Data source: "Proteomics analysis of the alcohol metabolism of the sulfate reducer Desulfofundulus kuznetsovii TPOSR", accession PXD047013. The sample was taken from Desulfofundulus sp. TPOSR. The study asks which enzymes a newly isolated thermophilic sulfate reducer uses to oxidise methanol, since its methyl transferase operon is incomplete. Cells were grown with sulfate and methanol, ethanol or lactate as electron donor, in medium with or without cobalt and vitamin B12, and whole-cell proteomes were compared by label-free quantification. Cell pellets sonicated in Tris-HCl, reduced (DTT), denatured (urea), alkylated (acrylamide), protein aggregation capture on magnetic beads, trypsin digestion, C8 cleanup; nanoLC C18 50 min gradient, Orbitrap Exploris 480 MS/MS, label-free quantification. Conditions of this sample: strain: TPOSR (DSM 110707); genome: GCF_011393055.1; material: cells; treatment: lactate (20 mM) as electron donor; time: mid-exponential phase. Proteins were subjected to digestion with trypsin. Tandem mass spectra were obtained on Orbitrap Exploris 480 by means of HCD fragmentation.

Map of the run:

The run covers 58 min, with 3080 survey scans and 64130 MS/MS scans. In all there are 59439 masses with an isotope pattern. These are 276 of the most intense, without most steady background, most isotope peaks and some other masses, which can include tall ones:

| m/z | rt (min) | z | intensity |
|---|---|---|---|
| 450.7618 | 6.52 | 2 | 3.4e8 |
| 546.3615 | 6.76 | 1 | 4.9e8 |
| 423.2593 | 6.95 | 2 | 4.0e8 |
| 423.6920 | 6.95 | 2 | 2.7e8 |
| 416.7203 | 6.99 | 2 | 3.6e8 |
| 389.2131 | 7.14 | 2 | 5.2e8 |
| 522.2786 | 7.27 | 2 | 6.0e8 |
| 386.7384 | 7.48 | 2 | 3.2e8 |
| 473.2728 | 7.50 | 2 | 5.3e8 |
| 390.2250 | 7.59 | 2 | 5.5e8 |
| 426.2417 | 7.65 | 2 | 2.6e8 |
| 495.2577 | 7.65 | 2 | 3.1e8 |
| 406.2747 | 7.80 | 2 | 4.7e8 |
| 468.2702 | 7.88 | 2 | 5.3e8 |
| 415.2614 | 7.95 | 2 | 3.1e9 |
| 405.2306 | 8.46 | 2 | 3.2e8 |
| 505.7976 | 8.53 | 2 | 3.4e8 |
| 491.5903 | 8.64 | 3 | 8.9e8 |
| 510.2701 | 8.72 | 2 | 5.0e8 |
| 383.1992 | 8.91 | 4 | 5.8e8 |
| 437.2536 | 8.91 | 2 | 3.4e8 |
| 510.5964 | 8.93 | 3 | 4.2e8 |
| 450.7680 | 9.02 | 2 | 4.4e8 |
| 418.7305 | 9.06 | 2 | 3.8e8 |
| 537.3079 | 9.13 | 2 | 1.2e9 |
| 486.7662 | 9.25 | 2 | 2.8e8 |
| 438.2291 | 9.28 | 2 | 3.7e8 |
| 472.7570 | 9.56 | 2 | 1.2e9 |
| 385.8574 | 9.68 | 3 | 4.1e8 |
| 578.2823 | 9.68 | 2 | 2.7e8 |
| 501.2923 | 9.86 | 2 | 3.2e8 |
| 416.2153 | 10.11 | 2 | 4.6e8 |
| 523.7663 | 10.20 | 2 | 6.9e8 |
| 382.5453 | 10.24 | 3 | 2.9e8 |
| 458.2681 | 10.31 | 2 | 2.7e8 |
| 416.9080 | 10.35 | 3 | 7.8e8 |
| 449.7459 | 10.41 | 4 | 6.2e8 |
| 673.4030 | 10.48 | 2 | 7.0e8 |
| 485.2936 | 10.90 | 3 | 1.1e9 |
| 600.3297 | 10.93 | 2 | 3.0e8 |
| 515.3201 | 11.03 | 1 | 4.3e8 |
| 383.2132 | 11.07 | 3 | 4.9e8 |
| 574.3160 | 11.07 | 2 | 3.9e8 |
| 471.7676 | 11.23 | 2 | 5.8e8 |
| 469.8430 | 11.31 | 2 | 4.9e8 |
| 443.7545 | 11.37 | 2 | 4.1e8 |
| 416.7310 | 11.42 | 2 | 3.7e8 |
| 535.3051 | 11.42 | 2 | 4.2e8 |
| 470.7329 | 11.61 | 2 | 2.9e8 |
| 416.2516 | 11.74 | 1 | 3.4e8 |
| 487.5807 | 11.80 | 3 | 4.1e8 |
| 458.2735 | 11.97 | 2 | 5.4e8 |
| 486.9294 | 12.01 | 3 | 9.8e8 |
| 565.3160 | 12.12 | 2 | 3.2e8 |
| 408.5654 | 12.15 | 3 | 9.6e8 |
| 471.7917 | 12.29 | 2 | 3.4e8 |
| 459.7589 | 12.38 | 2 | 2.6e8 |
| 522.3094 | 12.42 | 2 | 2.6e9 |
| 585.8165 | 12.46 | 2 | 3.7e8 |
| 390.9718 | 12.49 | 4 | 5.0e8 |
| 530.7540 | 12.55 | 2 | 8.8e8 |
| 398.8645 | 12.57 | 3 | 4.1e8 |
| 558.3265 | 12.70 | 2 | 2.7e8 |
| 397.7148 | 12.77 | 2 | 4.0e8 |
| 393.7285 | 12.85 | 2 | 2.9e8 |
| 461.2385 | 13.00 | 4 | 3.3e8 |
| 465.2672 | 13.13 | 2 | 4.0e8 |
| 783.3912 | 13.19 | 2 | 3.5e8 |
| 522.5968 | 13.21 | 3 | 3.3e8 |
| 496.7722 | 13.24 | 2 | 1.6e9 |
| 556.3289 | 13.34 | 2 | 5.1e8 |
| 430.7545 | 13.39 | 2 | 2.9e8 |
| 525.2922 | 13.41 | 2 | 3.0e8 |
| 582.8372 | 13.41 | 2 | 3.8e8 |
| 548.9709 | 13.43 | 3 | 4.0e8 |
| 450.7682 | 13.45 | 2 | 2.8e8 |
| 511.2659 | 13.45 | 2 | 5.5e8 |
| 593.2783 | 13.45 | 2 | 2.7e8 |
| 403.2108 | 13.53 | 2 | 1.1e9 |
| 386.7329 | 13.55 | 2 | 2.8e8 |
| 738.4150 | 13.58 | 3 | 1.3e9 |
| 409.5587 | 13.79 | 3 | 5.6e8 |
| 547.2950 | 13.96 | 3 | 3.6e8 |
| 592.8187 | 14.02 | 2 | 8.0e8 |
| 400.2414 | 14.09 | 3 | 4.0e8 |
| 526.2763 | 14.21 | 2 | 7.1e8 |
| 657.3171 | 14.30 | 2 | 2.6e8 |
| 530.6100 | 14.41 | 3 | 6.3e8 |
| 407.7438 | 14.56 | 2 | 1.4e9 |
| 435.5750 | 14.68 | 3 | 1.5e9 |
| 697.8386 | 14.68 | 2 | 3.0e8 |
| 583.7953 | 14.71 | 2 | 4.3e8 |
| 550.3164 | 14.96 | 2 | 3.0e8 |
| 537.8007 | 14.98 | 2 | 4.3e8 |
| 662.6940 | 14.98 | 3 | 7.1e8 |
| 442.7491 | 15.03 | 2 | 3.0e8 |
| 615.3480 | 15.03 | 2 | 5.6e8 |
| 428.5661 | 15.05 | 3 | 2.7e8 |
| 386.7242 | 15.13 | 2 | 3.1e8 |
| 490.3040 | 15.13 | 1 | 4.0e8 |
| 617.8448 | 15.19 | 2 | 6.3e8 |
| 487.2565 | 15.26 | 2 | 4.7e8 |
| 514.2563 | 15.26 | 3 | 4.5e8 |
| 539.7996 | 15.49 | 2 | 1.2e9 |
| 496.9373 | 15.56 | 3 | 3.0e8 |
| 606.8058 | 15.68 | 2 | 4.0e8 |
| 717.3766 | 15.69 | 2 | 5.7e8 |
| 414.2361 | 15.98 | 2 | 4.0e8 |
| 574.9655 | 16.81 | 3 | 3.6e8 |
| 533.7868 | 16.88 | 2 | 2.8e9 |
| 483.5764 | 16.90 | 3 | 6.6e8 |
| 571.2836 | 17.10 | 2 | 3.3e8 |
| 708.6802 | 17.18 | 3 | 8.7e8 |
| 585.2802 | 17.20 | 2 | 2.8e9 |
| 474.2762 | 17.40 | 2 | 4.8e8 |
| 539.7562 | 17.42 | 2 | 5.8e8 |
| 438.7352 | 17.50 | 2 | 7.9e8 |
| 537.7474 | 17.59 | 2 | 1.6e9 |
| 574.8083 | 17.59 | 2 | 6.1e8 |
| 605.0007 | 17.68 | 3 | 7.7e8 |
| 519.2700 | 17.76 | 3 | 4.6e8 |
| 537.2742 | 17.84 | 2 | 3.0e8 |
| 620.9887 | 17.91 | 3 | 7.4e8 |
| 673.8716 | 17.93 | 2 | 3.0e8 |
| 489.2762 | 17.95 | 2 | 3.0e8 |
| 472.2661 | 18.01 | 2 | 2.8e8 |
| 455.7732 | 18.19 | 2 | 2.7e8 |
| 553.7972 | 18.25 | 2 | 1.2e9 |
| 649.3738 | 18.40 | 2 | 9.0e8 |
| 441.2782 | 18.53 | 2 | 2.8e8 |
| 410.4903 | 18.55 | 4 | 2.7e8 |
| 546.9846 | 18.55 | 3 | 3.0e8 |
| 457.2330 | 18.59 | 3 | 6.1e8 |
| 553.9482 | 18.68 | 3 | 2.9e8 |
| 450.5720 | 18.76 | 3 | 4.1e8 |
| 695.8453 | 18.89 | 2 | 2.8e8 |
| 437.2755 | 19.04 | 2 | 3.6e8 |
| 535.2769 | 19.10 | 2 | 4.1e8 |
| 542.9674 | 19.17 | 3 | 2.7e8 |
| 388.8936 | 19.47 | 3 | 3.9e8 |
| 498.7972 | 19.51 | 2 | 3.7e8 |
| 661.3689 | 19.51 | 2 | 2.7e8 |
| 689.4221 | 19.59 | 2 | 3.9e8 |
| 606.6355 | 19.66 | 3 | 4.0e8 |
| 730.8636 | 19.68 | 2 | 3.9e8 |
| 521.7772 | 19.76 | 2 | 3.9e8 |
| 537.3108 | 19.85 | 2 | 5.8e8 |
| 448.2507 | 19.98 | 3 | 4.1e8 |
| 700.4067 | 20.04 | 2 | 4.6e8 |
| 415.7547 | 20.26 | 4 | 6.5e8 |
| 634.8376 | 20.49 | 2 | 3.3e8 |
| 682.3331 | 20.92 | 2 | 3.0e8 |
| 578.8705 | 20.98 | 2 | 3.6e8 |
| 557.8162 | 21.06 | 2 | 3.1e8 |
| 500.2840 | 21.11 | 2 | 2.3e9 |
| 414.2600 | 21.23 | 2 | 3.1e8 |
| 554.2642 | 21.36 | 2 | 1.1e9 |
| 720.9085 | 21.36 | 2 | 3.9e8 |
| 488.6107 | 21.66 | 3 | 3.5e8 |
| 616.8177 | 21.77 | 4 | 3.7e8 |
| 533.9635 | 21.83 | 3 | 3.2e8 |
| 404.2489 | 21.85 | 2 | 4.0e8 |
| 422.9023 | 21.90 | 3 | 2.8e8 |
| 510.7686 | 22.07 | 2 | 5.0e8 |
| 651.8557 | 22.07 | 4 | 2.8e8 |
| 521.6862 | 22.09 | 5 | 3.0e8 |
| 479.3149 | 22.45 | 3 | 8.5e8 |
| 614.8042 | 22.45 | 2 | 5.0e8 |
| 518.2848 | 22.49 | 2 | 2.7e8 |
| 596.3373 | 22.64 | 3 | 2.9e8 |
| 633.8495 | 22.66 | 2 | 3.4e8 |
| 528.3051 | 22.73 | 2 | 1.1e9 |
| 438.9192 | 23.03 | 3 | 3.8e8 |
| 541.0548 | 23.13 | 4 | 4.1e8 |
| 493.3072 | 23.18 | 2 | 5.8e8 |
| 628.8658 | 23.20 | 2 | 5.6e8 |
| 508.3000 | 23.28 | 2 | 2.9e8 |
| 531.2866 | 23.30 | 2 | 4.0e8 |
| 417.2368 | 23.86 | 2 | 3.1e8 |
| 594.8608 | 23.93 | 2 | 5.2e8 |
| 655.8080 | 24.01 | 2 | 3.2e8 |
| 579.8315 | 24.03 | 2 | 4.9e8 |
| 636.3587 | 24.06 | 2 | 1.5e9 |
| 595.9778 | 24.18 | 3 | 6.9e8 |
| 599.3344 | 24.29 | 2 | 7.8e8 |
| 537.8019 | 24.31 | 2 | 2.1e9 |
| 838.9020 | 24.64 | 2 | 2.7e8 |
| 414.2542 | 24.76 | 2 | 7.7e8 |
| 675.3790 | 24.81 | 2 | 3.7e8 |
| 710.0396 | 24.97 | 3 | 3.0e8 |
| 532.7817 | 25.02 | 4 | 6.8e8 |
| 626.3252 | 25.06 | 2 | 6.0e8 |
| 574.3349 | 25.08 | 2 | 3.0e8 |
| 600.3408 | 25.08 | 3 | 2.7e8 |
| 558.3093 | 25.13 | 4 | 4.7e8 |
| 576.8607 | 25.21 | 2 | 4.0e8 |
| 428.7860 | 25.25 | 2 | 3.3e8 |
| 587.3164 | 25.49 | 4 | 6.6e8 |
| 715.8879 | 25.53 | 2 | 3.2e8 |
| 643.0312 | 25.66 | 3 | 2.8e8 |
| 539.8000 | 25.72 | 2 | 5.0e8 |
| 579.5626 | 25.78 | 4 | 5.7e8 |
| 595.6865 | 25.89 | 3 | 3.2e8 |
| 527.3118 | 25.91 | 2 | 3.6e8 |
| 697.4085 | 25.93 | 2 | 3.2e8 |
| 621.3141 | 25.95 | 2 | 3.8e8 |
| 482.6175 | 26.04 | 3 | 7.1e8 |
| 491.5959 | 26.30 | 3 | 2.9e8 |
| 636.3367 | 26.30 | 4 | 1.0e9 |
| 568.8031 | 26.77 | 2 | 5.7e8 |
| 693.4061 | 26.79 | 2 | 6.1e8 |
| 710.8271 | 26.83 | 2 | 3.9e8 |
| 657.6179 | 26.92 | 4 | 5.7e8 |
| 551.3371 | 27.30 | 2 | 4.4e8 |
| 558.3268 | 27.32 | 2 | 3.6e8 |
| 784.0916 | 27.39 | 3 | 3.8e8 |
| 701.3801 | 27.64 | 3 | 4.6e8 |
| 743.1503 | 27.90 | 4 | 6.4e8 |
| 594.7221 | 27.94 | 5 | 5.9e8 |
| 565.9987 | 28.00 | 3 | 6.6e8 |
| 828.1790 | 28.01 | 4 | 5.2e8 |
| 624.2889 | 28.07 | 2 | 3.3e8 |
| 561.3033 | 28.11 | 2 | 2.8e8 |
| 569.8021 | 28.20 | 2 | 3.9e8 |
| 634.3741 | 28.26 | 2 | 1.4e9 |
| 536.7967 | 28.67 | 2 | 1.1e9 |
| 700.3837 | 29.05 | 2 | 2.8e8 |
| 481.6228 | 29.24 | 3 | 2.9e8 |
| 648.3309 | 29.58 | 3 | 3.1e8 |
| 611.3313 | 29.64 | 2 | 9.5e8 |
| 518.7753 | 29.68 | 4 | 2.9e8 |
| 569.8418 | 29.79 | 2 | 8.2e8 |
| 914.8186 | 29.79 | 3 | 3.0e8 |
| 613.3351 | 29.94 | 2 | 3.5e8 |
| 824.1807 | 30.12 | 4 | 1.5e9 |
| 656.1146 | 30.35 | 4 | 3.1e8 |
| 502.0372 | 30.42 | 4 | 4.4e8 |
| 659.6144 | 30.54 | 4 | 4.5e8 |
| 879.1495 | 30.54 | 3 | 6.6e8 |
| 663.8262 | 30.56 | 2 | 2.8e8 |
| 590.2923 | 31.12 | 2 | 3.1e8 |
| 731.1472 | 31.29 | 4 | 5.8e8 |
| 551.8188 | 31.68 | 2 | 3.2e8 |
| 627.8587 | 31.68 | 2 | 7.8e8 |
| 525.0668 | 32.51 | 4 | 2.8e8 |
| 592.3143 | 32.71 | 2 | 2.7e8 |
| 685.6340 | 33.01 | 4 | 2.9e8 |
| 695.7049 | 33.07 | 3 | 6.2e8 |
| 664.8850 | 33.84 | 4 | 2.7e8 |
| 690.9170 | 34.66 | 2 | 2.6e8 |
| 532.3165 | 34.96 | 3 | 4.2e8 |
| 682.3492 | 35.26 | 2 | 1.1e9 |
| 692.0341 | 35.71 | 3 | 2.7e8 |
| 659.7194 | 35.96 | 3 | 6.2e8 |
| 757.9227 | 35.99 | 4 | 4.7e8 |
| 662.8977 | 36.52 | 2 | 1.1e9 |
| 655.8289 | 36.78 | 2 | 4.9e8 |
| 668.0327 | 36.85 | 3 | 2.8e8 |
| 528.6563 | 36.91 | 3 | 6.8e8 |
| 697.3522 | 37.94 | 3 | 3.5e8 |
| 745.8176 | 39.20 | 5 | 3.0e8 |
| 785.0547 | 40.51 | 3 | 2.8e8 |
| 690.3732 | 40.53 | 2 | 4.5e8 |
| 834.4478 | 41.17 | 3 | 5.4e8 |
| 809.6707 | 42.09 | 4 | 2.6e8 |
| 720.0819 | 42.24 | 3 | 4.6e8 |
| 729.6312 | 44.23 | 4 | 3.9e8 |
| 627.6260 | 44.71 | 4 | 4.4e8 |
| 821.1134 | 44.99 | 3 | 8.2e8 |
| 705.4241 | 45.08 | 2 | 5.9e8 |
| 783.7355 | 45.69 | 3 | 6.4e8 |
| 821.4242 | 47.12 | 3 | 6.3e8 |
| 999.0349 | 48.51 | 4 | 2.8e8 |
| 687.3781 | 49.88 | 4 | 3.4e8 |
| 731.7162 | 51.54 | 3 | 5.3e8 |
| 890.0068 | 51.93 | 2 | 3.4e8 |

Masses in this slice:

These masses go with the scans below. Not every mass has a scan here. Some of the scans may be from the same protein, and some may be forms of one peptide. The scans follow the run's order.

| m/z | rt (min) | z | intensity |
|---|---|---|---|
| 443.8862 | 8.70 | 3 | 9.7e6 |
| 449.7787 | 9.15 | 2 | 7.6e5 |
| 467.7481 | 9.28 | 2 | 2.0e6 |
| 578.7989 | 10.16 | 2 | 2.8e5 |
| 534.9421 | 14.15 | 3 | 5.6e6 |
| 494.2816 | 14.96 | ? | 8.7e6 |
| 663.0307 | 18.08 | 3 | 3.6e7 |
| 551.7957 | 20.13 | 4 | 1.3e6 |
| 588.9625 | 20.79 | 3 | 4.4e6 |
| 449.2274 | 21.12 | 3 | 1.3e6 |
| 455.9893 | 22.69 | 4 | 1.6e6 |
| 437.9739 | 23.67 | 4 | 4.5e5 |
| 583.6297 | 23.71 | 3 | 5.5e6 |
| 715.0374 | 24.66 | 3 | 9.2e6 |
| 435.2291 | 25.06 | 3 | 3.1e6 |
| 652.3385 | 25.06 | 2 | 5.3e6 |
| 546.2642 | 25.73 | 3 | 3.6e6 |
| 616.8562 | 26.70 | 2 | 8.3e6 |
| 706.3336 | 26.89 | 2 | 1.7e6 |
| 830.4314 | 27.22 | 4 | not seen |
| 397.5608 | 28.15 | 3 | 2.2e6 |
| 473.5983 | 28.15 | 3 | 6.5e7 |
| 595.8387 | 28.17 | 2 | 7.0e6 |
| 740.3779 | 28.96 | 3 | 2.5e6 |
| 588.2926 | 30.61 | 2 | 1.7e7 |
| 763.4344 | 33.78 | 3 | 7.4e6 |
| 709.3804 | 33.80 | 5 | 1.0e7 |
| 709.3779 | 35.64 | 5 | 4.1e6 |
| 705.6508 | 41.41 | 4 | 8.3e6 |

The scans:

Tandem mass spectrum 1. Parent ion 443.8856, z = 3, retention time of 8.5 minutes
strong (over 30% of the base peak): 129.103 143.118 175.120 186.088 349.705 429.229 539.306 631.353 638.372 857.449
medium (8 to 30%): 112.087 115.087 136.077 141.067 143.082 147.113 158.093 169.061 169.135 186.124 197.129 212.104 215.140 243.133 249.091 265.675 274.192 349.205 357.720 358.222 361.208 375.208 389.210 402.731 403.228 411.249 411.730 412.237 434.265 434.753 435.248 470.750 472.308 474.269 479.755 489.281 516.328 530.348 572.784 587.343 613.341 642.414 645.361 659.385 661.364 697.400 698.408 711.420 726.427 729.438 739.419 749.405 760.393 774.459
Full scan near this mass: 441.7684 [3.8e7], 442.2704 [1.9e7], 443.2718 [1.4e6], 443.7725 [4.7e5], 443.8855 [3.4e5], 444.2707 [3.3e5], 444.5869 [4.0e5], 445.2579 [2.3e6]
Matched peaks: y1 (175.12) | y5 (516.33) | y6 (631.35) | y7 (760.39) | y8 (857.45) | y8^2+ (429.23) | y9^2+ (479.76) | y11^2+ (572.78) | b2 (186.09) | y6-H2O (613.34) | y9-H2O^2+ (470.75) | b2-NH3 (169.06) | a2 (158.09) | imm R-NH3 (112.09)
Proposed peptides:
1. ANADTPEDAAKAR (prob. 99%)
Source protein: Pyruvate, phosphate dikinase (SAMN02745219_00017, A0A1M6A5N3, Desulfofundulus thermosubterraneus)

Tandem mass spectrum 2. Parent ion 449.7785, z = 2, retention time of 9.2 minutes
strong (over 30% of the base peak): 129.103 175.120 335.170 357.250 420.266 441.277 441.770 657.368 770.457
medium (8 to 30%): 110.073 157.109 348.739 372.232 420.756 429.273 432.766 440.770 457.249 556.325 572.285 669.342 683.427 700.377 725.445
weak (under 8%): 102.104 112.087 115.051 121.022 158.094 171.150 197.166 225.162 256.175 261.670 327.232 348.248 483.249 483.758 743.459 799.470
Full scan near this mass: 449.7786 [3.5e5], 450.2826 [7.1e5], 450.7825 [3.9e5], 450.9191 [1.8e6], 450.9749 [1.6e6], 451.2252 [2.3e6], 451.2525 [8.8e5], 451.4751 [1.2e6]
Matched peaks: y1 (175.12) | y4 (457.25) | y5 (556.33) | y6 (657.37) | y7 (770.46) | y1-H2O (157.11) | y1-NH3 (158.09) | b2-NH3 (225.16) | precursor-H2O^2+ (440.77) | imm R-NH3 (112.09)
Proposed peptides:
1. KLTVNPAR (prob. 99%)
Source protein: Dihydroorotase (pyrC, A0A1M6BSX6, Desulfofundulus thermosubterraneus)

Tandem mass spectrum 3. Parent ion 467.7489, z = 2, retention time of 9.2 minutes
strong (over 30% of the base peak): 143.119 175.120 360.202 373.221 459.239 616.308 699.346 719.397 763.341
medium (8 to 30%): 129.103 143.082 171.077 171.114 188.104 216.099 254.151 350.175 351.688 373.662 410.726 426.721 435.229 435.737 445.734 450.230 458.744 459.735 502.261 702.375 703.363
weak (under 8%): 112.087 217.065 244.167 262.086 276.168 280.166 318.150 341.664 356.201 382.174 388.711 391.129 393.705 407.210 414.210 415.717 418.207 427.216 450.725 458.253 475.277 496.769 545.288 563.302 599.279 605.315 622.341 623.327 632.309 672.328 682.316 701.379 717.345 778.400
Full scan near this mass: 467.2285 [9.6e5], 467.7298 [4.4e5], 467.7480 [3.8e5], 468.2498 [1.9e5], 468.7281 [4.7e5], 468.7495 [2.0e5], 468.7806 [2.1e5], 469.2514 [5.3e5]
Matched peaks: y1 (175.12) | y4 (475.28) | y5 (622.34) | y6 (719.40) | y6^2+ (360.20) | y7^2+ (410.73) | b2 (216.10) | y4-NH3 (458.25) | y5-NH3 (605.32) | y6-NH3 (702.38) | y6-NH3^2+ (351.69) | a2 (188.10) | precursor-H2O^2+ (458.74) | precursor-NH3^2+ (459.24) | int. PFSGR (545.29) | imm R-NH3 (112.09)
Proposed peptides:
1. NTPFSGRR (prob. 85%)
Source protein: Dihydroorotase (pyrC, A0A1M6BSX6, Desulfofundulus thermosubterraneus)
Probable second peptide in the scan: GLM[+15.9949]NEPTR [z=2] - b2 (171.11) | y2 (276.17) | b3 (318.15) | y3 (373.22) | y4 (502.26) | y5 (616.31) | y6 (763.34)

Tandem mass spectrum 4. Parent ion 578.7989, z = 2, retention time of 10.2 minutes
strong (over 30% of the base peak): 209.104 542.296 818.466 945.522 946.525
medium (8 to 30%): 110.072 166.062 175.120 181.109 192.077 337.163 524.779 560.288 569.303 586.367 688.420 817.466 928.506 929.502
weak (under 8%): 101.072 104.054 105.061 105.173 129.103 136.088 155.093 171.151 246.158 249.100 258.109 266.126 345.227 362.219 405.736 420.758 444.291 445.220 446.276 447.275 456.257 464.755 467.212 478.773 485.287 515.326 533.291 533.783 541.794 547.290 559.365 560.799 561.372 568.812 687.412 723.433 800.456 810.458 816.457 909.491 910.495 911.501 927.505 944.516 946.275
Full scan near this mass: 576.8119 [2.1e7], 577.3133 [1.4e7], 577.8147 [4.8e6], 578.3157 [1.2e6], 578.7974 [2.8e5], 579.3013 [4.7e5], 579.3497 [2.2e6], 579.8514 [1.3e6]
Matched peaks: y1 (175.12) | y2 (246.16) | y3 (345.23) | y4 (444.29) | y5 (515.33) | y6 (586.37) | y7 (723.43) | y7^2+ (362.22) | y8 (810.46) | y8^2+ (405.74) | y9 (911.50) | y9^2+ (456.26) | imm M (104.05) | imm H (110.07)
Proposed peptides:
1. GGMTSHAAVVAR (prob. 90%)
Source protein: Pyruvate, phosphate dikinase (SAMN02745219_00017, A0A1M6A5N3, Desulfofundulus thermosubterraneus)

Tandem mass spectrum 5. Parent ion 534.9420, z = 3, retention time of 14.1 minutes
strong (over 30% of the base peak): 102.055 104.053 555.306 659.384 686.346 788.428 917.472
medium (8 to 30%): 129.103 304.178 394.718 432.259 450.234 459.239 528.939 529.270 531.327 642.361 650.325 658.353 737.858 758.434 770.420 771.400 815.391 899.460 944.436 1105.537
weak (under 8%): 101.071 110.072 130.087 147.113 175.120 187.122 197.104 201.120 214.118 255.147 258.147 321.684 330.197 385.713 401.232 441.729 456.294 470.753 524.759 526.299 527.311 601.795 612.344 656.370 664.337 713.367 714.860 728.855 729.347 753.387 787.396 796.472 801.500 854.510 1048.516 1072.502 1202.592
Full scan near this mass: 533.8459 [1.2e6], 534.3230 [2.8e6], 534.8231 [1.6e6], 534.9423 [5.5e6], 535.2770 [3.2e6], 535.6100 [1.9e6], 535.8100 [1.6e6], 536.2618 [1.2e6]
Matched peaks: y1 (147.11) | y3 (432.26) | y4 (531.33) | y5 (659.38) | y5^2+ (330.20) | y6 (788.43) | y6^2+ (394.72) | y7 (917.47) | y7^2+ (459.24) | y8 (1048.52) | y8^2+ (524.76) | y9 (1105.54) | y10 (1202.59) | y10^2+ (601.80) | y11^2+ (650.33) | b2 (304.18) | b3 (401.23) | b3^2+ (201.12) | b5 (555.31) | b6 (686.35) | b7 (815.39) | b8 (944.44) | b9 (1072.50) | b11^2+ (664.34) | b12^2+ (728.86) | y1-H2O (129.10) | y1-NH3 (130.09) | y2-H2O (258.15) | y5-NH3 (642.36) | y5-NH3^2+ (321.68) | y6-H2O (770.42) | y6-NH3 (771.40) | y6-H2O^2+ (385.71) | y7-H2O (899.46) | y7-H2O^2+ (450.23) | y12-H2O^2+ (714.86) | a5 (527.31) | a6 (658.35) | a7 (787.40) | precursor-H2O^3+ (528.94) | precursor-NH3^3+ (529.27) | imm Q (101.07) | imm E (102.06) | imm M (104.05)
Proposed peptides:
1. RFPPGMEEQVREK (prob. 99%)
Source protein: Pyruvate, phosphate dikinase (SAMN02745219_00017, A0A1M6A5N3, Desulfofundulus thermosubterraneus)

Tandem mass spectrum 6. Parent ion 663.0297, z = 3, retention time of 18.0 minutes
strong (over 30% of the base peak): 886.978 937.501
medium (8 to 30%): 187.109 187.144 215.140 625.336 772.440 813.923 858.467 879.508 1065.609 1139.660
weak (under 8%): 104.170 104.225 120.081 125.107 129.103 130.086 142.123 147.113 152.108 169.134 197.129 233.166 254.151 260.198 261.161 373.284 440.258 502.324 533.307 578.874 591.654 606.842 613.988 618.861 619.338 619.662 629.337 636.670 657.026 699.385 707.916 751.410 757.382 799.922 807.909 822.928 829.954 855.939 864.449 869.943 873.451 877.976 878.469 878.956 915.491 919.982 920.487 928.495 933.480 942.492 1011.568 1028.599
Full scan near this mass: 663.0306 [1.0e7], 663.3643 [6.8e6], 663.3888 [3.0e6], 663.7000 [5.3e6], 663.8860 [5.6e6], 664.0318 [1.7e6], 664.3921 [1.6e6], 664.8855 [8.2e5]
Matched peaks: y1 (147.11) | y2 (260.20) | y3 (373.28) | y3^2+ (187.14) | y4 (502.32) | y9^2+ (578.87) | y11^2+ (707.92) | y12^2+ (772.44) | y13^2+ (829.95) | y14^2+ (858.47) | y15^2+ (886.98) | y15^3+ (591.65) | y16^2+ (937.50) | y16^3+ (625.34) | b2 (215.14) | b14^2+ (807.91) | b15^2+ (864.45) | y1-H2O (129.10) | y1-NH3 (130.09) | y15-H2O^2+ (877.98) | y15-NH3^2+ (878.47) | y16-H2O^2+ (928.50) | b2-H2O (197.13) | b3-H2O (254.15) | b15-NH3^2+ (855.94) | precursor-H2O^3+ (657.03)
Proposed peptides:
1. LTGGDEEELRKKEELLK (prob. 99%)
Source protein: Pyruvate, phosphate dikinase (SAMN02745219_00017, A0A1M6A5N3, Desulfofundulus thermosubterraneus)

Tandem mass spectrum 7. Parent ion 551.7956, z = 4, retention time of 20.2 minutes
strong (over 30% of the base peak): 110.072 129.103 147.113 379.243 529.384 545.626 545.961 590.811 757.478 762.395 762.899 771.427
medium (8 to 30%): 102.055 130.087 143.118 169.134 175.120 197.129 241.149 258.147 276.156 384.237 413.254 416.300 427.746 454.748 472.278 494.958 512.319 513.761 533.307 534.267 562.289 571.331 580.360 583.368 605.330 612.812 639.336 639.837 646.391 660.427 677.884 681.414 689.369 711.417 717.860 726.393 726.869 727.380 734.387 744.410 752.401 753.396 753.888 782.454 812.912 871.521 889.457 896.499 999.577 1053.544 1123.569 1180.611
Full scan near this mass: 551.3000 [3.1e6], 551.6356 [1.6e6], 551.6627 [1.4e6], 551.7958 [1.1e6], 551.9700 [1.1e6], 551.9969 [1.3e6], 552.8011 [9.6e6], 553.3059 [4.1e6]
Matched peaks: y1 (175.12) | y5 (605.33) | y6 (752.40) | y7 (889.46) | y8^2+ (513.76) | y9 (1123.57) | y9^2+ (562.29) | y10^2+ (612.81) | y12^2+ (726.87) | y13^2+ (762.40) | y14^2+ (812.91) | b4 (384.24) | b5^2+ (241.15) | b6 (580.36) | b7 (681.41) | y6-H2O (734.39) | y12-H2O^2+ (717.86) | imm E (102.06) | imm H (110.07) | y13^2+ M+1 (762.90)
Proposed peptides:
1. ARGVPVTAEVTPHHFTLTDR (prob. 99%)
Source protein: Dihydroorotase (pyrC, A0A1M6BSX6, Desulfofundulus thermosubterraneus)

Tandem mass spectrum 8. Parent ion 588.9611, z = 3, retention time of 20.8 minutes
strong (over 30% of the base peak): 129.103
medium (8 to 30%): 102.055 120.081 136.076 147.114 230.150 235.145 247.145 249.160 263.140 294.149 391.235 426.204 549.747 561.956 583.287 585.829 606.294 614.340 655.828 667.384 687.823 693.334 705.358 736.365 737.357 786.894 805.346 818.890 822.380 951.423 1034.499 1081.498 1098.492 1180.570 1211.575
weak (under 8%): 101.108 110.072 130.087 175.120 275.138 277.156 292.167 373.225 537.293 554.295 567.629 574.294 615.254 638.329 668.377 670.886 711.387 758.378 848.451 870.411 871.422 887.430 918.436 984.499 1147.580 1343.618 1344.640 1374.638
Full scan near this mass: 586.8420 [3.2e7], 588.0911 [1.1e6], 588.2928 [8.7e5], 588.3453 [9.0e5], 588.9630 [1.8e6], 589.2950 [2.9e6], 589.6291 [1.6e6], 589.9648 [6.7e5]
Matched peaks: y1 (147.11) | y2 (294.15) | y6 (693.33) | y7 (822.38) | y8 (951.42) | y9 (1098.49) | y9^2+ (549.75) | y10 (1211.58) | y10^2+ (606.29) | y11 (1374.64) | y11^2+ (687.82) | y12^2+ (737.36) | y13^2+ (818.89) | b2 (292.17) | b3 (391.24) | b4 (554.30) | b5 (667.38) | b12^2+ (736.37) | y1-H2O (129.10) | y1-NH3 (130.09) | y2-CH4SO (230.15) | y7-CH4SO (758.38) | y7-NH3 (805.35) | y8-CH4SO (887.43) | y9-CH4SO (1034.50) | y10-CH4SO (1147.58) | y10-CH4SO^2+ (574.29) | y11-CH4SO^2+ (655.83) | y12-CH4SO^2+ (705.36) | y13-CH4SO^2+ (786.89) | b2-NH3 (275.14) | b3-H2O (373.23) | a1 (101.11) | precursor-CH4SO^3+ (567.63) | precursor-NH3^3+ (583.29) | int. YV-CO (235.15) | int. YL-CO (249.16) | int. YV (263.14) | int. YL (277.16) | int. YVY (426.20) | imm E (102.06) | imm F (120.08) | imm Y (136.08)
Proposed peptides:
1. KYVYLFEEGRADM[+15.9949]K (prob. 99%)
Source protein: Pyruvate, phosphate dikinase (SAMN02745219_00017, A0A1M6A5N3, Desulfofundulus thermosubterraneus)

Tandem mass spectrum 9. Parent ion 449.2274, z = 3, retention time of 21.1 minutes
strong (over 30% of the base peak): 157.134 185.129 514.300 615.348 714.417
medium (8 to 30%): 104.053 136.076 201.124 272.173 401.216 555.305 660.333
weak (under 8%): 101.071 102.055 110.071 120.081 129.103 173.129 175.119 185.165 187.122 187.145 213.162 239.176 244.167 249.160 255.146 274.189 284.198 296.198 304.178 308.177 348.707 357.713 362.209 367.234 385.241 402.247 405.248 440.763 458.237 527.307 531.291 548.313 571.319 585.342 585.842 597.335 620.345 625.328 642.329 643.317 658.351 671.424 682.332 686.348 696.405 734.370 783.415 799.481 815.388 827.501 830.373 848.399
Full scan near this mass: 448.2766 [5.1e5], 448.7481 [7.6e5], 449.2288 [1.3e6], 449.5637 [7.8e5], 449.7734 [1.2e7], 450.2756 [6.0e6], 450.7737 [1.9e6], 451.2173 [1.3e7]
Relative to scan 5, the neutral mass is about 257.14 Da lighter. Shared peaks include that scan's b2, b5, b6 and b7. Moved by the same mass: that scan's y3 to 175.12 (y1 here), y4 to 274.19 (y2 here), y5 to 402.25 (y3 here), y6 to 531.29 (y4 here), y7 to 660.33 (y5 here).
Matched peaks: y1 (175.12) | y2 (274.19) | y3 (402.25) | y4 (531.29) | y5 (660.33) | y7 (848.40) | b2 (304.18) | b5 (555.31) | b6 (686.35) | b7 (815.39) | y5-H2O (642.33) | a5 (527.31) | a6 (658.35) | imm Q (101.07) | imm E (102.06) | imm M (104.05) | imm F (120.08)
Proposed peptides:
1. RFPPGMEEQVR (prob. 90%)
Source protein: Pyruvate, phosphate dikinase (SAMN02745219_00017, A0A1M6A5N3, Desulfofundulus thermosubterraneus)
Probable second peptide in the scan: ALVTLEPR [z=2] - b2 (185.13) | y2 (272.17) | b3 (284.20) | y3 (401.22) | y4 (514.30) | y5 (615.35) | y6 (714.42) | y7 (827.50)

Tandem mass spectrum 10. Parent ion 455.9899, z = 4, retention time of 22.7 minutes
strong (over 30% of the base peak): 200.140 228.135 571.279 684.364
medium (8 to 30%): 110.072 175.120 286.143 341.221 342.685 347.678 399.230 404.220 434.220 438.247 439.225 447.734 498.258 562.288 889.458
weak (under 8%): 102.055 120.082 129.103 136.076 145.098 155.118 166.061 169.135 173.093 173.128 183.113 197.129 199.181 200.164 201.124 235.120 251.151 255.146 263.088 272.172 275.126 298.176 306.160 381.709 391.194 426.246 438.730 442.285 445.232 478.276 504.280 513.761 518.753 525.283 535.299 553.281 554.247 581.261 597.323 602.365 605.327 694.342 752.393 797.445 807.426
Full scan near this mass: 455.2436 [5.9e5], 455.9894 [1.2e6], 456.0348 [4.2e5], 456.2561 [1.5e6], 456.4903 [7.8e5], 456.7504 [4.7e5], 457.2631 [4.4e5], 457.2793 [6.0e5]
Compared with scan 7, this peptide measures about 383.22 Da lighter. Shared peaks include scan 7's y1, y5, y6, y7, y8^2+ and y9^2+.
Matched peaks: y1 (175.12) | y3 (391.19) | y4 (504.28) | y5 (605.33) | y6 (752.39) | y7 (889.46) | y7^2+ (445.23) | y8^2+ (513.76) | y9^2+ (562.29) | b2 (197.13) | b3 (298.18) | b5 (498.26) | b6 (597.32) | y9-H2O^2+ (553.28) | a2 (169.14) | imm E (102.06) | imm H (110.07) | imm F (120.08)
Proposed peptides:
1. PVTAEVTPHHFTLTDR (prob. 99%)
Source protein: Dihydroorotase (pyrC, A0A1M6BSX6, Desulfofundulus thermosubterraneus)

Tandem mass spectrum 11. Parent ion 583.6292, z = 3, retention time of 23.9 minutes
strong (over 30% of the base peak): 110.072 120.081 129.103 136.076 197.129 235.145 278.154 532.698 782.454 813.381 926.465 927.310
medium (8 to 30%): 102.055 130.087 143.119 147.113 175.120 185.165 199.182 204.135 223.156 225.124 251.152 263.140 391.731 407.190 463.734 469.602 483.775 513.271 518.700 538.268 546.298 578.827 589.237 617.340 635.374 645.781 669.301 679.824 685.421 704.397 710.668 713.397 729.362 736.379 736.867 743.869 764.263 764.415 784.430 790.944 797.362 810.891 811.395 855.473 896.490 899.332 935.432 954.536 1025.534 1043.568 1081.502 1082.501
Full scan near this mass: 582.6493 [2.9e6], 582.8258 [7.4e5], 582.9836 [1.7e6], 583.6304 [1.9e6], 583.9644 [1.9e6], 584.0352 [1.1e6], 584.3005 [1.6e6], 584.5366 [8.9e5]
Compared with scan 8, the neutral mass is about 16.00 Da lighter. Shared peaks include scan 8's b12^2+ and y1. Moved by the same mass, divided by the ion's charge: that scan's y2 to 278.15, y8 to 935.43, y9 to 1082.50, y11^2+ to 679.82, y12^2+ to 729.36.
Matched peaks: y1 (147.11) | y2 (278.15) | y8 (935.43) | y9 (1082.50) | y11^2+ (679.82) | y12^2+ (729.36) | y13^2+ (810.89) | b12^2+ (736.38) | y1-H2O (129.10) | y1-NH3 (130.09) | b7-NH3 (926.47) | b7-NH3^2+ (463.73) | imm E (102.06) | imm F (120.08) | imm Y (136.08) | y13^2+ M+1 (811.40)
Proposed peptides:
1. KYVYLFEEGRADMK (prob. 99%)
Source protein: Pyruvate, phosphate dikinase (SAMN02745219_00017, A0A1M6A5N3, Desulfofundulus thermosubterraneus)

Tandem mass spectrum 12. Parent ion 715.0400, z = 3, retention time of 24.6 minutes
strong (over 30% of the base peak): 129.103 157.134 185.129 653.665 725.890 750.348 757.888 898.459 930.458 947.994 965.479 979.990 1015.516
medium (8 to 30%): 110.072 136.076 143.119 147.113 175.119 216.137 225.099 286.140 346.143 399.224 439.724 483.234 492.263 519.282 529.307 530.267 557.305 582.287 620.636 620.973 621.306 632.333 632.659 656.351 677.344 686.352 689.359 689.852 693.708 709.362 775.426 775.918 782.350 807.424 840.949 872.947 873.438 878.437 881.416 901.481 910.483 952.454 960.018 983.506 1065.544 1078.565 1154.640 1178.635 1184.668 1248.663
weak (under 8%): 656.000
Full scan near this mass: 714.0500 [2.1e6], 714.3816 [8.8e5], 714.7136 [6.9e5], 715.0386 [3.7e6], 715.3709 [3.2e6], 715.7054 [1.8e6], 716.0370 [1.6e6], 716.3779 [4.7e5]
Matched peaks: y1 (175.12) | b2 (185.13) | b4 (399.22) | b5 (530.27) | b9 (952.45) | b10 (1065.54) | b11 (1178.64) | a2 (157.13) | imm H (110.07)
Proposed peptides:
1. IAVDMVHEGLISKEEAIMR picked at isotope +2 (prob. 45%)
Source protein: Pyruvate, phosphate dikinase (SAMN02745219_00017, A0A1M6A5N3, Desulfofundulus thermosubterraneus), if the peptide is right

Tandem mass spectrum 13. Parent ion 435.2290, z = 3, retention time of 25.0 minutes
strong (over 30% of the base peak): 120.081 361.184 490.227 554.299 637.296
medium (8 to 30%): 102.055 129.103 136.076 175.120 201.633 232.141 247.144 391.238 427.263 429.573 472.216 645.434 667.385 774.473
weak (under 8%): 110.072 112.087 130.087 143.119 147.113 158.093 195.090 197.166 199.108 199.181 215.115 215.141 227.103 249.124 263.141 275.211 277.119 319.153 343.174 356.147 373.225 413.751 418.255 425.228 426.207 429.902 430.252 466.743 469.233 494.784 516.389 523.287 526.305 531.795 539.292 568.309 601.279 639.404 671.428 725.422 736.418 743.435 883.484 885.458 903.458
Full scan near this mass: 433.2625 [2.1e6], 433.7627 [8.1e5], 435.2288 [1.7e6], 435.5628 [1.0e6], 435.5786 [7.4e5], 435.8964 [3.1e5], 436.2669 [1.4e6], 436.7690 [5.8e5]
Compared with scan 8, this peptide measures about 461.20 Da lighter. The peaks in common include that scan's b3, b4 and b5. Shifted by that mass, divided by the ion's charge: scan 8's y6 to 232.14 (y2 here), y7 to 361.18 (y3 here), y8 to 490.23 (y4 here), y9 to 637.30 (y5 here), y9^2+ to 319.15 (y5^2+ here).
Matched peaks: y1 (175.12) | y2 (232.14) | y3 (361.18) | y4 (490.23) | y5 (637.30) | y5^2+ (319.15) | b3 (391.24) | b4 (554.30) | b5 (667.39) | y1-NH3 (158.09) | y2-NH3 (215.12) | y3-H2O (343.17) | y4-H2O (472.22) | b3-H2O (373.23) | a4 (526.31) | int. FE-CO (249.12) | int. YV (263.14) | int. FE (277.12) | int. YVY (426.21) | int. YVYL (539.29) | imm E (102.06) | imm R-NH3 (112.09) | imm F (120.08) | imm Y (136.08)
Proposed peptides:
1. KYVYLFEEGR (prob. 99%)
Source protein: Pyruvate, phosphate dikinase (SAMN02745219_00017, A0A1M6A5N3, Desulfofundulus thermosubterraneus)

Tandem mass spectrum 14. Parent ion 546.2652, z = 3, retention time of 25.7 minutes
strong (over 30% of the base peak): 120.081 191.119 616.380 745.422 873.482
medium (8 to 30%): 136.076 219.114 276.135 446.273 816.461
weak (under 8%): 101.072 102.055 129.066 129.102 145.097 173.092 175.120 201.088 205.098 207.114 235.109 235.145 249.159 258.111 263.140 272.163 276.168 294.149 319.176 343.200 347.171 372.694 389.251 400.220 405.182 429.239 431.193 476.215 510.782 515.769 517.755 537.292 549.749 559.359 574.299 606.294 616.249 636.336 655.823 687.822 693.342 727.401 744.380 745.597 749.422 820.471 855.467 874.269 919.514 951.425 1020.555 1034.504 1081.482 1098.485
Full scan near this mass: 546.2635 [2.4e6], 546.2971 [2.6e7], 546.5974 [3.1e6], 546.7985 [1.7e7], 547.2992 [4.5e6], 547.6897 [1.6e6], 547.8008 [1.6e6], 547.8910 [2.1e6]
Relative to scan 8, the neutral mass is about 128.09 Da lighter. The peaks in common include scan 8's y2, y6, y8, y9, y9^2+, y10^2+ and y11^2+. Shifted by that mass: that scan's b3 to 263.14 (b2 here).
Matched peaks: y2 (294.15) | y6 (693.34) | y6^2+ (347.17) | y8 (951.43) | y8^2+ (476.22) | y9 (1098.49) | y9^2+ (549.75) | y10^2+ (606.29) | y11^2+ (687.82) | b2 (263.14) | y1-H2O (129.10) | y9-NH3 (1081.48) | y11-CH4SO^2+ (655.82) | a2 (235.15) | imm E (102.06) | imm F (120.08) | imm Y (136.08)
Proposed peptides:
1. YVYLFEEGRADM[+15.9949]K (prob. 99%)
Source protein: Pyruvate, phosphate dikinase (SAMN02745219_00017, A0A1M6A5N3, Desulfofundulus thermosubterraneus)

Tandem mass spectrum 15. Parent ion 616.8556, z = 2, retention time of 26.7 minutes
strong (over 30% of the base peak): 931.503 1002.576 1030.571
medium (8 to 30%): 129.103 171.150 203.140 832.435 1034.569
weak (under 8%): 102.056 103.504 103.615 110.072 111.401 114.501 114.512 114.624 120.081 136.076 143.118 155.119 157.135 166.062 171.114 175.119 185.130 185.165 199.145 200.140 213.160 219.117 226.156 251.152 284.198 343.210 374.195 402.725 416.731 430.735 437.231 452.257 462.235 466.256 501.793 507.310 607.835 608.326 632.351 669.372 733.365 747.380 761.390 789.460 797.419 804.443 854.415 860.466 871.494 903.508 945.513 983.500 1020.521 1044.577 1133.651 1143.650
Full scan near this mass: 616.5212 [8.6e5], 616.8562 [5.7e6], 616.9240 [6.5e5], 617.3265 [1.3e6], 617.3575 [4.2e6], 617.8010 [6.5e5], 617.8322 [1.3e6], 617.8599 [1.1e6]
Matched peaks: y2 (203.14) | y8 (871.49) | y9 (1034.57) | b2 (199.15) | b5 (632.35) | b6 (747.38) | b6^2+ (374.20) | b7 (860.47) | b7^2+ (430.74) | b8 (931.50) | b8^2+ (466.26) | b9 (1030.57) | b10 (1143.65) | y2-H2O (185.13) | y3-H2O (284.20) | a2 (171.15) | a8 (903.51) | a9 (1002.58) | int. AV-CO (143.12) | int. AV (171.11) | int. VI-CO (185.17) | int. VI (213.16) | imm Y (136.08)
Proposed peptides:
1. VVYNRDLAVIA (prob. 99%)
Source protein: Dihydroorotase (pyrC, A0A1M6BSX6, Desulfofundulus thermosubterraneus)

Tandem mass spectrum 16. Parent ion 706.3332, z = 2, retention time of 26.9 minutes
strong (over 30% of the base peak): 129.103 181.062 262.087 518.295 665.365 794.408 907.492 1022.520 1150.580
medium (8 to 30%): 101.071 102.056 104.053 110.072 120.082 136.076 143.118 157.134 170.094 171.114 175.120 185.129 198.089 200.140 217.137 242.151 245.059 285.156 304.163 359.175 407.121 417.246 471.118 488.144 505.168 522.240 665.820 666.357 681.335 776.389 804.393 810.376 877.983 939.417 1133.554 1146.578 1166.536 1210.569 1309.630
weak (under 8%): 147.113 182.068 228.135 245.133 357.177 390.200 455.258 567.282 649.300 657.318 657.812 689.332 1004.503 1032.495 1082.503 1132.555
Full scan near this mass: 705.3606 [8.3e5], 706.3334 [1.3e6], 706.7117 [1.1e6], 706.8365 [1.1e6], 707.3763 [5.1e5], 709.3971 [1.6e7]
Matched peaks: y1 (175.12) | y2 (304.16) | y3 (417.25) | y4 (518.30) | y5 (665.37) | y6 (794.41) | y7 (907.49) | y8 (1022.52) | y9 (1150.58) | b2 (262.09) | b4 (505.17) | y6-H2O (776.39) | y8-H2O (1004.50) | y9-NH3 (1133.55) | y9-NH3^2+ (567.28) | b2-CH4SO (198.09) | b2-NH3 (245.06) | b4-NH3 (488.14) | int. QDI (357.18) | imm Q (101.07) | imm E (102.06) | imm M (104.05) | imm F (120.08)
Proposed peptides:
1. NM[+15.9949]QDIEFTIER (prob. 99%)
Source protein: Pyruvate, phosphate dikinase (SAMN02745219_00017, A0A1M6A5N3, Desulfofundulus thermosubterraneus)
Probable second peptide in the scan: LAGGVAVIQVGAATETEM[+15.9949]KEK [z=3] - y1 (147.11) | b2 (185.13) | b3 (242.15) | y9 (1082.50) | y11 (1210.57) | y12 (1309.63)

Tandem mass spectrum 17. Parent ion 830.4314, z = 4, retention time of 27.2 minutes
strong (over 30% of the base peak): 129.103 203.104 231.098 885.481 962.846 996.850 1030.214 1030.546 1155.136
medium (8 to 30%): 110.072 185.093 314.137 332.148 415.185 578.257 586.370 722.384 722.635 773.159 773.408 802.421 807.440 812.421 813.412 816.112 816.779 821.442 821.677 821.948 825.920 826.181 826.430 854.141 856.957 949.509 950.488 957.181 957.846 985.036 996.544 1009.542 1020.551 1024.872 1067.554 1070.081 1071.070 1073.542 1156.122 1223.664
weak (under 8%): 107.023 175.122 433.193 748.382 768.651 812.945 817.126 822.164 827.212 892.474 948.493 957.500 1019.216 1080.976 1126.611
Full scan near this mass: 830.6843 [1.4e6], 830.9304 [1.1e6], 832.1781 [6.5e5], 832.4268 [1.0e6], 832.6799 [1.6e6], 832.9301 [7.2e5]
Matched peaks: y1 (175.12) | y6 (586.37) | y16^2+ (807.44) | y17^2+ (856.96) | y18^2+ (885.48) | y19^2+ (949.51) | y20^2+ (985.04) | y21^2+ (1020.55) | y22^2+ (1070.08) | y23^2+ (1126.61) | y24^2+ (1155.14) | y25^2+ (1223.66) | y25^3+ (816.11) | y29^3+ (962.85) | y31^3+ (1030.21) | b2 (231.10) | b3 (332.15) | b4 (433.19) | b3-H2O (314.14) | b4-H2O (415.19) | b21-NH3^2+ (1073.54) | a2 (203.10) | precursor-H2O^4+ (825.92) | precursor-NH3^4+ (826.18) | int. PDDIH (578.26) | imm H (110.07) | precursor-NH3^4+ M+1 (826.43) | y31^3+ M+1 (1030.55)
Proposed peptides:
1. TETTPDDIHGIVAAQGVLTSRGGMTSHAAVVAR (prob. 90%)
Source protein: Pyruvate, phosphate dikinase (SAMN02745219_00017, A0A1M6A5N3, Desulfofundulus thermosubterraneus)

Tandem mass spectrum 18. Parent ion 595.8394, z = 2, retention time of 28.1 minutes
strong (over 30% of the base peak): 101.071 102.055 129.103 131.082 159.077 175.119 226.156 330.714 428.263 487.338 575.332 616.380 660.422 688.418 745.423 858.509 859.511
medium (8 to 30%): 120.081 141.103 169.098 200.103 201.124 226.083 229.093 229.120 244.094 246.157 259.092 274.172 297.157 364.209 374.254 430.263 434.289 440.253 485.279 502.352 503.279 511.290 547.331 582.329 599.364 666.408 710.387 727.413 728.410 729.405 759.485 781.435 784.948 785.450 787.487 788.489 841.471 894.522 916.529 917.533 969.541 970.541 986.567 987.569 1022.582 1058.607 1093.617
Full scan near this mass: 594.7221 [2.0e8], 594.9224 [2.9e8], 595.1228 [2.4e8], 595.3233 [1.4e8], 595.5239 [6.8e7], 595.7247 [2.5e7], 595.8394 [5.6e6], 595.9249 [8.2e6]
Matched peaks: y1 (175.12) | y5 (666.41) | y6 (781.44) | y7 (894.52) | y8 (1022.58) | y9 (1093.62) | b2 (169.10) | b3 (297.16) | y8-NH3^2+ (503.28) | a2 (141.10) | imm Q (101.07)
Proposed peptides:
1. PAQLDQLLHR (prob. 90%)
Source protein: Pyruvate, phosphate dikinase (SAMN02745219_00017, A0A1M6A5N3, Desulfofundulus thermosubterraneus)

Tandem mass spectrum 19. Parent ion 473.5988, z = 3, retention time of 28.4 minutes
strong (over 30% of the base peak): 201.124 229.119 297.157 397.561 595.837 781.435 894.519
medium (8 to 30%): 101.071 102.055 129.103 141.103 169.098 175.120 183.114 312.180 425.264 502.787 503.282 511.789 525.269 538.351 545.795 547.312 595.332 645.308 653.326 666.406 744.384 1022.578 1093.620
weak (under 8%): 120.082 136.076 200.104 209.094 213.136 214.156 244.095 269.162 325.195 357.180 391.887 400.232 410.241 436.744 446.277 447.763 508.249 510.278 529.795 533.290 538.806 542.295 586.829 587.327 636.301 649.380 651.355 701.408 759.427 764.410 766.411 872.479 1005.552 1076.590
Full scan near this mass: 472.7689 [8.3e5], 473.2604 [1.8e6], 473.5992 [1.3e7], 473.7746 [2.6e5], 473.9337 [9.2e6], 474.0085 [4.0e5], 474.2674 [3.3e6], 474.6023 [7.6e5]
Compared with scan 18, this peptide measures about 228.11 Da heavier. The two peak together, so the shorter may have broken off the longer in the ion source. The peaks in common include that scan's y1, y5, y6, y7, y8 and y9. Shifted by that mass: scan 18's b3 to 525.27 (b5 here).
Matched peaks: y1 (175.12) | y2 (312.18) | y3 (425.26) | y3^2+ (213.14) | y4 (538.35) | y5 (666.41) | y6 (781.44) | y7 (894.52) | y7^2+ (447.76) | y8 (1022.58) | y8^2+ (511.79) | y9 (1093.62) | y9^2+ (547.31) | y10^2+ (595.84) | y10^3+ (397.56) | b2 (229.12) | b5 (525.27) | y5-NH3 (649.38) | y5-NH3^2+ (325.20) | y6-NH3 (764.41) | y8-NH3 (1005.55) | y8-H2O^2+ (502.79) | y8-NH3^2+ (503.28) | y9-NH3 (1076.59) | y10-H2O^2+ (586.83) | y10-NH3^2+ (587.33) | y11-H2O^2+ (651.36) | a2 (201.12) | int. PA-CO (141.10) | int. PA (169.10) | int. AQ (200.10) | int. DQ (244.10) | int. PAQ (297.16) | int. QLD (357.18) | int. PAQL (410.24) | int. PAQLDQ (653.33) | imm Q (101.07) | imm E (102.06)
Proposed peptides:
1. VEPAQLDQLLHR (prob. 99%)
Source protein: Pyruvate, phosphate dikinase (SAMN02745219_00017, A0A1M6A5N3, Desulfofundulus thermosubterraneus)
Probable second peptide in the scan: DLVAFKVHFGER [z=3] - y4 (508.25) | y5 (645.31) | y6 (744.38) | y7 (872.48)

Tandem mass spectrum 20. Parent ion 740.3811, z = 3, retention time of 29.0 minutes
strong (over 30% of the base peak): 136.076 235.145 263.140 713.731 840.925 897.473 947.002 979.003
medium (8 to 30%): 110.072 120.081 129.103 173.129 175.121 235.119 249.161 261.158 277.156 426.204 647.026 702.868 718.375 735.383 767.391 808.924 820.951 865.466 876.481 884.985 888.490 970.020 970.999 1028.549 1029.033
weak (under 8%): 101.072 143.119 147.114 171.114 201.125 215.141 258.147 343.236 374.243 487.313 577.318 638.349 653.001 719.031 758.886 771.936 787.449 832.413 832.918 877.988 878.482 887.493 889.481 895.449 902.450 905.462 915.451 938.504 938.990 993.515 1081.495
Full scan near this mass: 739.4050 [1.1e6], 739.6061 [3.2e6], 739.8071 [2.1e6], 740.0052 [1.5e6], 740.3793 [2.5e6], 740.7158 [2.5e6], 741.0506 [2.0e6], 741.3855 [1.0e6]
Relative to scan 14, the neutral mass is about 582.35 Da heavier. Shared peaks include scan 14's b2. Moved by the same mass, divided by the ion's charge: that scan's y6^2+ to 638.35 (y12^2+ here), y8^2+ to 767.39 (y14^2+ here), y9^2+ to 840.93 (y15^2+ here), y10^2+ to 897.47 (y16^2+ here), y11^2+ to 979.00 (y17^2+ here).
Matched peaks: y1 (147.11) | y3 (261.16) | y4 (374.24) | y12^2+ (638.35) | y13^2+ (702.87) | y14^2+ (767.39) | y15^2+ (840.93) | y16^2+ (897.47) | y17^2+ (979.00) | y17^3+ (653.00) | y18^2+ (1028.55) | b2 (263.14) | b3 (426.20) | y1-H2O (129.10) | y14-NH3^2+ (758.89) | y15-CH4SO^2+ (808.92) | y15-NH3^2+ (832.41) | y16-CH4SO^2+ (865.47) | y17-CH4SO^2+ (947.00) | b16-H2O^2+ (971.00) | a2 (235.15) | int. LG-CO (143.12) | int. LG (171.11) | int. YL-CO (249.16) | int. YL (277.16) | imm F (120.08) | imm Y (136.08) | y15-NH3^2+ M+1 (832.92)
Proposed peptides:
1. YVYLFEEGRADM[+15.9949]KNLLGGK (prob. 99%)
Source protein: Pyruvate, phosphate dikinase (SAMN02745219_00017, A0A1M6A5N3, Desulfofundulus thermosubterraneus)

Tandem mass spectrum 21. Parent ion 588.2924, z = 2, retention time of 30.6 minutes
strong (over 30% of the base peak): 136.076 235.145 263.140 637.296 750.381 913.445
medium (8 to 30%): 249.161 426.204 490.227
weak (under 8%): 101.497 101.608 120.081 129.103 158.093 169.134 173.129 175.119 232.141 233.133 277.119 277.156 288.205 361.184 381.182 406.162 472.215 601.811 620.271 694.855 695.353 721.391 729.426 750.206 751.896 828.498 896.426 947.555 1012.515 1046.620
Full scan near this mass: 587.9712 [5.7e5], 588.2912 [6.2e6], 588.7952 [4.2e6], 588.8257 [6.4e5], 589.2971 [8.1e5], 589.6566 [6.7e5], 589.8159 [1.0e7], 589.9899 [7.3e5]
Against scan 13, this peptide measures about 128.09 Da lighter. Shared peaks include that scan's y1, y2, y3, y4 and y5. Moved by the same mass: that scan's b3 to 263.14 (b2 here), b4 to 426.20 (b3 here).
Matched peaks: y1 (175.12) | y2 (232.14) | y3 (361.18) | y4 (490.23) | y5 (637.30) | y6 (750.38) | y7 (913.45) | y8 (1012.52) | b2 (263.14) | b3 (426.20) | y1-NH3 (158.09) | y4-H2O (472.22) | y5-NH3 (620.27) | y7-NH3 (896.43) | a2 (235.15) | int. YL-CO (249.16) | int. FE (277.12) | int. YL (277.16) | int. FEE (406.16) | imm F (120.08) | imm Y (136.08)
Proposed peptides:
1. YVYLFEEGR (prob. 99%)
Source protein: Pyruvate, phosphate dikinase (SAMN02745219_00017, A0A1M6A5N3, Desulfofundulus thermosubterraneus)

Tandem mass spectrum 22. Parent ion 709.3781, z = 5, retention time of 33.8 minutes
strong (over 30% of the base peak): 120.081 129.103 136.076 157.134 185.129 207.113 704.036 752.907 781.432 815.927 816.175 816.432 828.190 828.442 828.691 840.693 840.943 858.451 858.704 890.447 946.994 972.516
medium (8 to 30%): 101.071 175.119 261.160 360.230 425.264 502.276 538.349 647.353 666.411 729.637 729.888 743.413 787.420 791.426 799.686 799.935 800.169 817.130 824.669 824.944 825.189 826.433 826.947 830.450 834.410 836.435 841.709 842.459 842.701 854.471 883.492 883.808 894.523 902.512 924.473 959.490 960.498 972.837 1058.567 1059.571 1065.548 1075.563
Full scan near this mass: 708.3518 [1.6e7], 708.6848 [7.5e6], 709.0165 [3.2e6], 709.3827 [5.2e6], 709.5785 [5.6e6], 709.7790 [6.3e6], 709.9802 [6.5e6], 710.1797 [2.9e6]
Matched peaks: y1 (175.12) | y3 (425.26) | y4 (538.35) | y5 (666.41) | y6 (781.43) | y7 (894.52) | b2 (185.13) | b10 (1065.55) | b15^2+ (826.43) | b26^3+ (959.49) | y4-NH3^2+ (261.16) | b14-H2O^2+ (752.91) | a2 (157.13) | imm Q (101.07)
Proposed peptides:
1. IAVDMVHEGLISKEEAIMRVEPAQ[+0.9840]LDQLLHR picked at isotope +1 (prob. 55%)
2. IAVDMVHEGLISKEEAIMRVEPAQLDQLLHR picked at isotope +2 (prob. 30%)
Deamidation and a 13C precursor both add about 1 Da.
Source protein: Pyruvate, phosphate dikinase (SAMN02745219_00017, A0A1M6A5N3, Desulfofundulus thermosubterraneus)

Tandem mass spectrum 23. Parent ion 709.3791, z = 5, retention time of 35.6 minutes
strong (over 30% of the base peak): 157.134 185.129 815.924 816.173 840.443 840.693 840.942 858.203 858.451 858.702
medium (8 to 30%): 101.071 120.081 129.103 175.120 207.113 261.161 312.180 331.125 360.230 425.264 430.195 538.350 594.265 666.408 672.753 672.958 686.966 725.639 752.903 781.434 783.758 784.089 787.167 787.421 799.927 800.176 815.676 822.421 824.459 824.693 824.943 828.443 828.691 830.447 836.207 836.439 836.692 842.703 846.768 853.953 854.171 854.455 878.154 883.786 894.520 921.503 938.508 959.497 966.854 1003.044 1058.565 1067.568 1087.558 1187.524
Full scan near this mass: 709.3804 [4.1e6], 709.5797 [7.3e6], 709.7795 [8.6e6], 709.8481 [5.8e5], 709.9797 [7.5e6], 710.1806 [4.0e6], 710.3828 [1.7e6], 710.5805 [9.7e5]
Matched peaks: y1 (175.12) | y2 (312.18) | y3 (425.26) | y4 (538.35) | y5 (666.41) | y6 (781.43) | y7 (894.52) | y14^2+ (853.95) | b2 (185.13) | b23^3+ (840.44) | b26^3+ (959.50) | b14-H2O^2+ (752.90) | a2 (157.13) | imm Q (101.07) | y14^2+ M+1 (854.46)
Proposed peptides:
1. IAVDMVHEGLISKEEAIMRVEPAQ[+0.9840]LDQLLHR picked at isotope +1 (prob. 80%)
2. IAVDMVHEGLISKEEAIMRVEPAQLDQLLHR picked at isotope +2 (prob. 10%)
Deamidation and a 13C precursor both add about 1 Da.
Source protein: Pyruvate, phosphate dikinase (SAMN02745219_00017, A0A1M6A5N3, Desulfofundulus thermosubterraneus)

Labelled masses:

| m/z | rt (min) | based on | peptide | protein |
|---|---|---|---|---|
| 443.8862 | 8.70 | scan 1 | ANADTPEDAAKAR | Pyruvate, phosphate dikinase (A0A1M6A5N3) |
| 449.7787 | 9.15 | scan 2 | KLTVNPAR | pyrC |
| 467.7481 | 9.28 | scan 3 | NTPFSGRR | pyrC |
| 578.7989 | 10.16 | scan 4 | GGMTSHAAVVAR | Pyruvate, phosphate dikinase (A0A1M6A5N3) |
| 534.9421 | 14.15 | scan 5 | RFPPGMEEQVREK | Pyruvate, phosphate dikinase (A0A1M6A5N3) |
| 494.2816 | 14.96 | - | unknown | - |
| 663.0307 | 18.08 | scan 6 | LTGGDEEELRKKEELLK | Pyruvate, phosphate dikinase (A0A1M6A5N3) |
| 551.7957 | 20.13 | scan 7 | ARGVPVTAEVTPHHFTLTDR | pyrC |
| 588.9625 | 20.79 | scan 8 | KYVYLFEEGRADM[+15.9949]K | Pyruvate, phosphate dikinase (A0A1M6A5N3) |
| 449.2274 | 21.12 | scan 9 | RFPPGMEEQVR | Pyruvate, phosphate dikinase (A0A1M6A5N3) |
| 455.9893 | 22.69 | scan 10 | PVTAEVTPHHFTLTDR | pyrC |
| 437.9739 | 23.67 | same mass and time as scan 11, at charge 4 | KYVYLFEEGRADMK | Pyruvate, phosphate dikinase (A0A1M6A5N3) |
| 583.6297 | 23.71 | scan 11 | KYVYLFEEGRADMK | Pyruvate, phosphate dikinase (A0A1M6A5N3) |
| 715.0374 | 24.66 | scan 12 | IAVDMVHEGLISKEEAIMR picked at isotope +2 (only a guess) | Pyruvate, phosphate dikinase (A0A1M6A5N3), if the peptide is right |
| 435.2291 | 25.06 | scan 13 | KYVYLFEEGR | Pyruvate, phosphate dikinase (A0A1M6A5N3) |
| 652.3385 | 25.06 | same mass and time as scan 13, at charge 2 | KYVYLFEEGR | Pyruvate, phosphate dikinase (A0A1M6A5N3) |
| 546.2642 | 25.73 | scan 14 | YVYLFEEGRADM[+15.9949]K | Pyruvate, phosphate dikinase (A0A1M6A5N3) |
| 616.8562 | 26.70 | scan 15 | VVYNRDLAVIA | pyrC |
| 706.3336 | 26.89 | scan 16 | NM[+15.9949]QDIEFTIER | Pyruvate, phosphate dikinase (A0A1M6A5N3) |
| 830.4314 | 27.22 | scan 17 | TETTPDDIHGIVAAQGVLTSRGGMTSHAAVVAR | Pyruvate, phosphate dikinase (A0A1M6A5N3) |
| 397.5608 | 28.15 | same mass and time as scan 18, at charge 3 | PAQLDQLLHR | Pyruvate, phosphate dikinase (A0A1M6A5N3) |
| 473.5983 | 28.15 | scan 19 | VEPAQLDQLLHR | Pyruvate, phosphate dikinase (A0A1M6A5N3) |
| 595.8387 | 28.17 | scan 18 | PAQLDQLLHR | Pyruvate, phosphate dikinase (A0A1M6A5N3) |
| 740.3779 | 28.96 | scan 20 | YVYLFEEGRADM[+15.9949]KNLLGGK | Pyruvate, phosphate dikinase (A0A1M6A5N3) |
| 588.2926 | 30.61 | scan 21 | YVYLFEEGR | Pyruvate, phosphate dikinase (A0A1M6A5N3) |
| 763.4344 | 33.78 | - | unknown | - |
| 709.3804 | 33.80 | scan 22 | IAVDMVHEGLISKEEAIMRVEPAQ[+0.9840]LDQLLHR picked at isotope +1 (uncertain) | Pyruvate, phosphate dikinase (A0A1M6A5N3) |
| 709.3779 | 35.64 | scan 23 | IAVDMVHEGLISKEEAIMRVEPAQ[+0.9840]LDQLLHR picked at isotope +1 (uncertain) | Pyruvate, phosphate dikinase (A0A1M6A5N3) |
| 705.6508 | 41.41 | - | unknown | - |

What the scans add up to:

- Scans 1, 4, 5, 6, 8, 9, 11, 13, 14, 16, 17, 18, 19, 20, 21, 22 and 23: 15 peptides of Pyruvate, phosphate dikinase (SAMN02745219_00017, A0A1M6A5N3, Desulfofundulus thermosubterraneus). These scans cover residues 5-24, 58-70, 318-328, 349-379, 427-459, 536-548 and 640-656 of its 880 residues. Scan 12 may belong here too.
- Scans 2, 3, 7, 10 and 15: 5 peptides of Dihydroorotase (pyrC, A0A1M6BSX6, Desulfofundulus thermosubterraneus). These scans cover residues 248-267, 354-361, 400-407 and 421-431 of its 431 residues.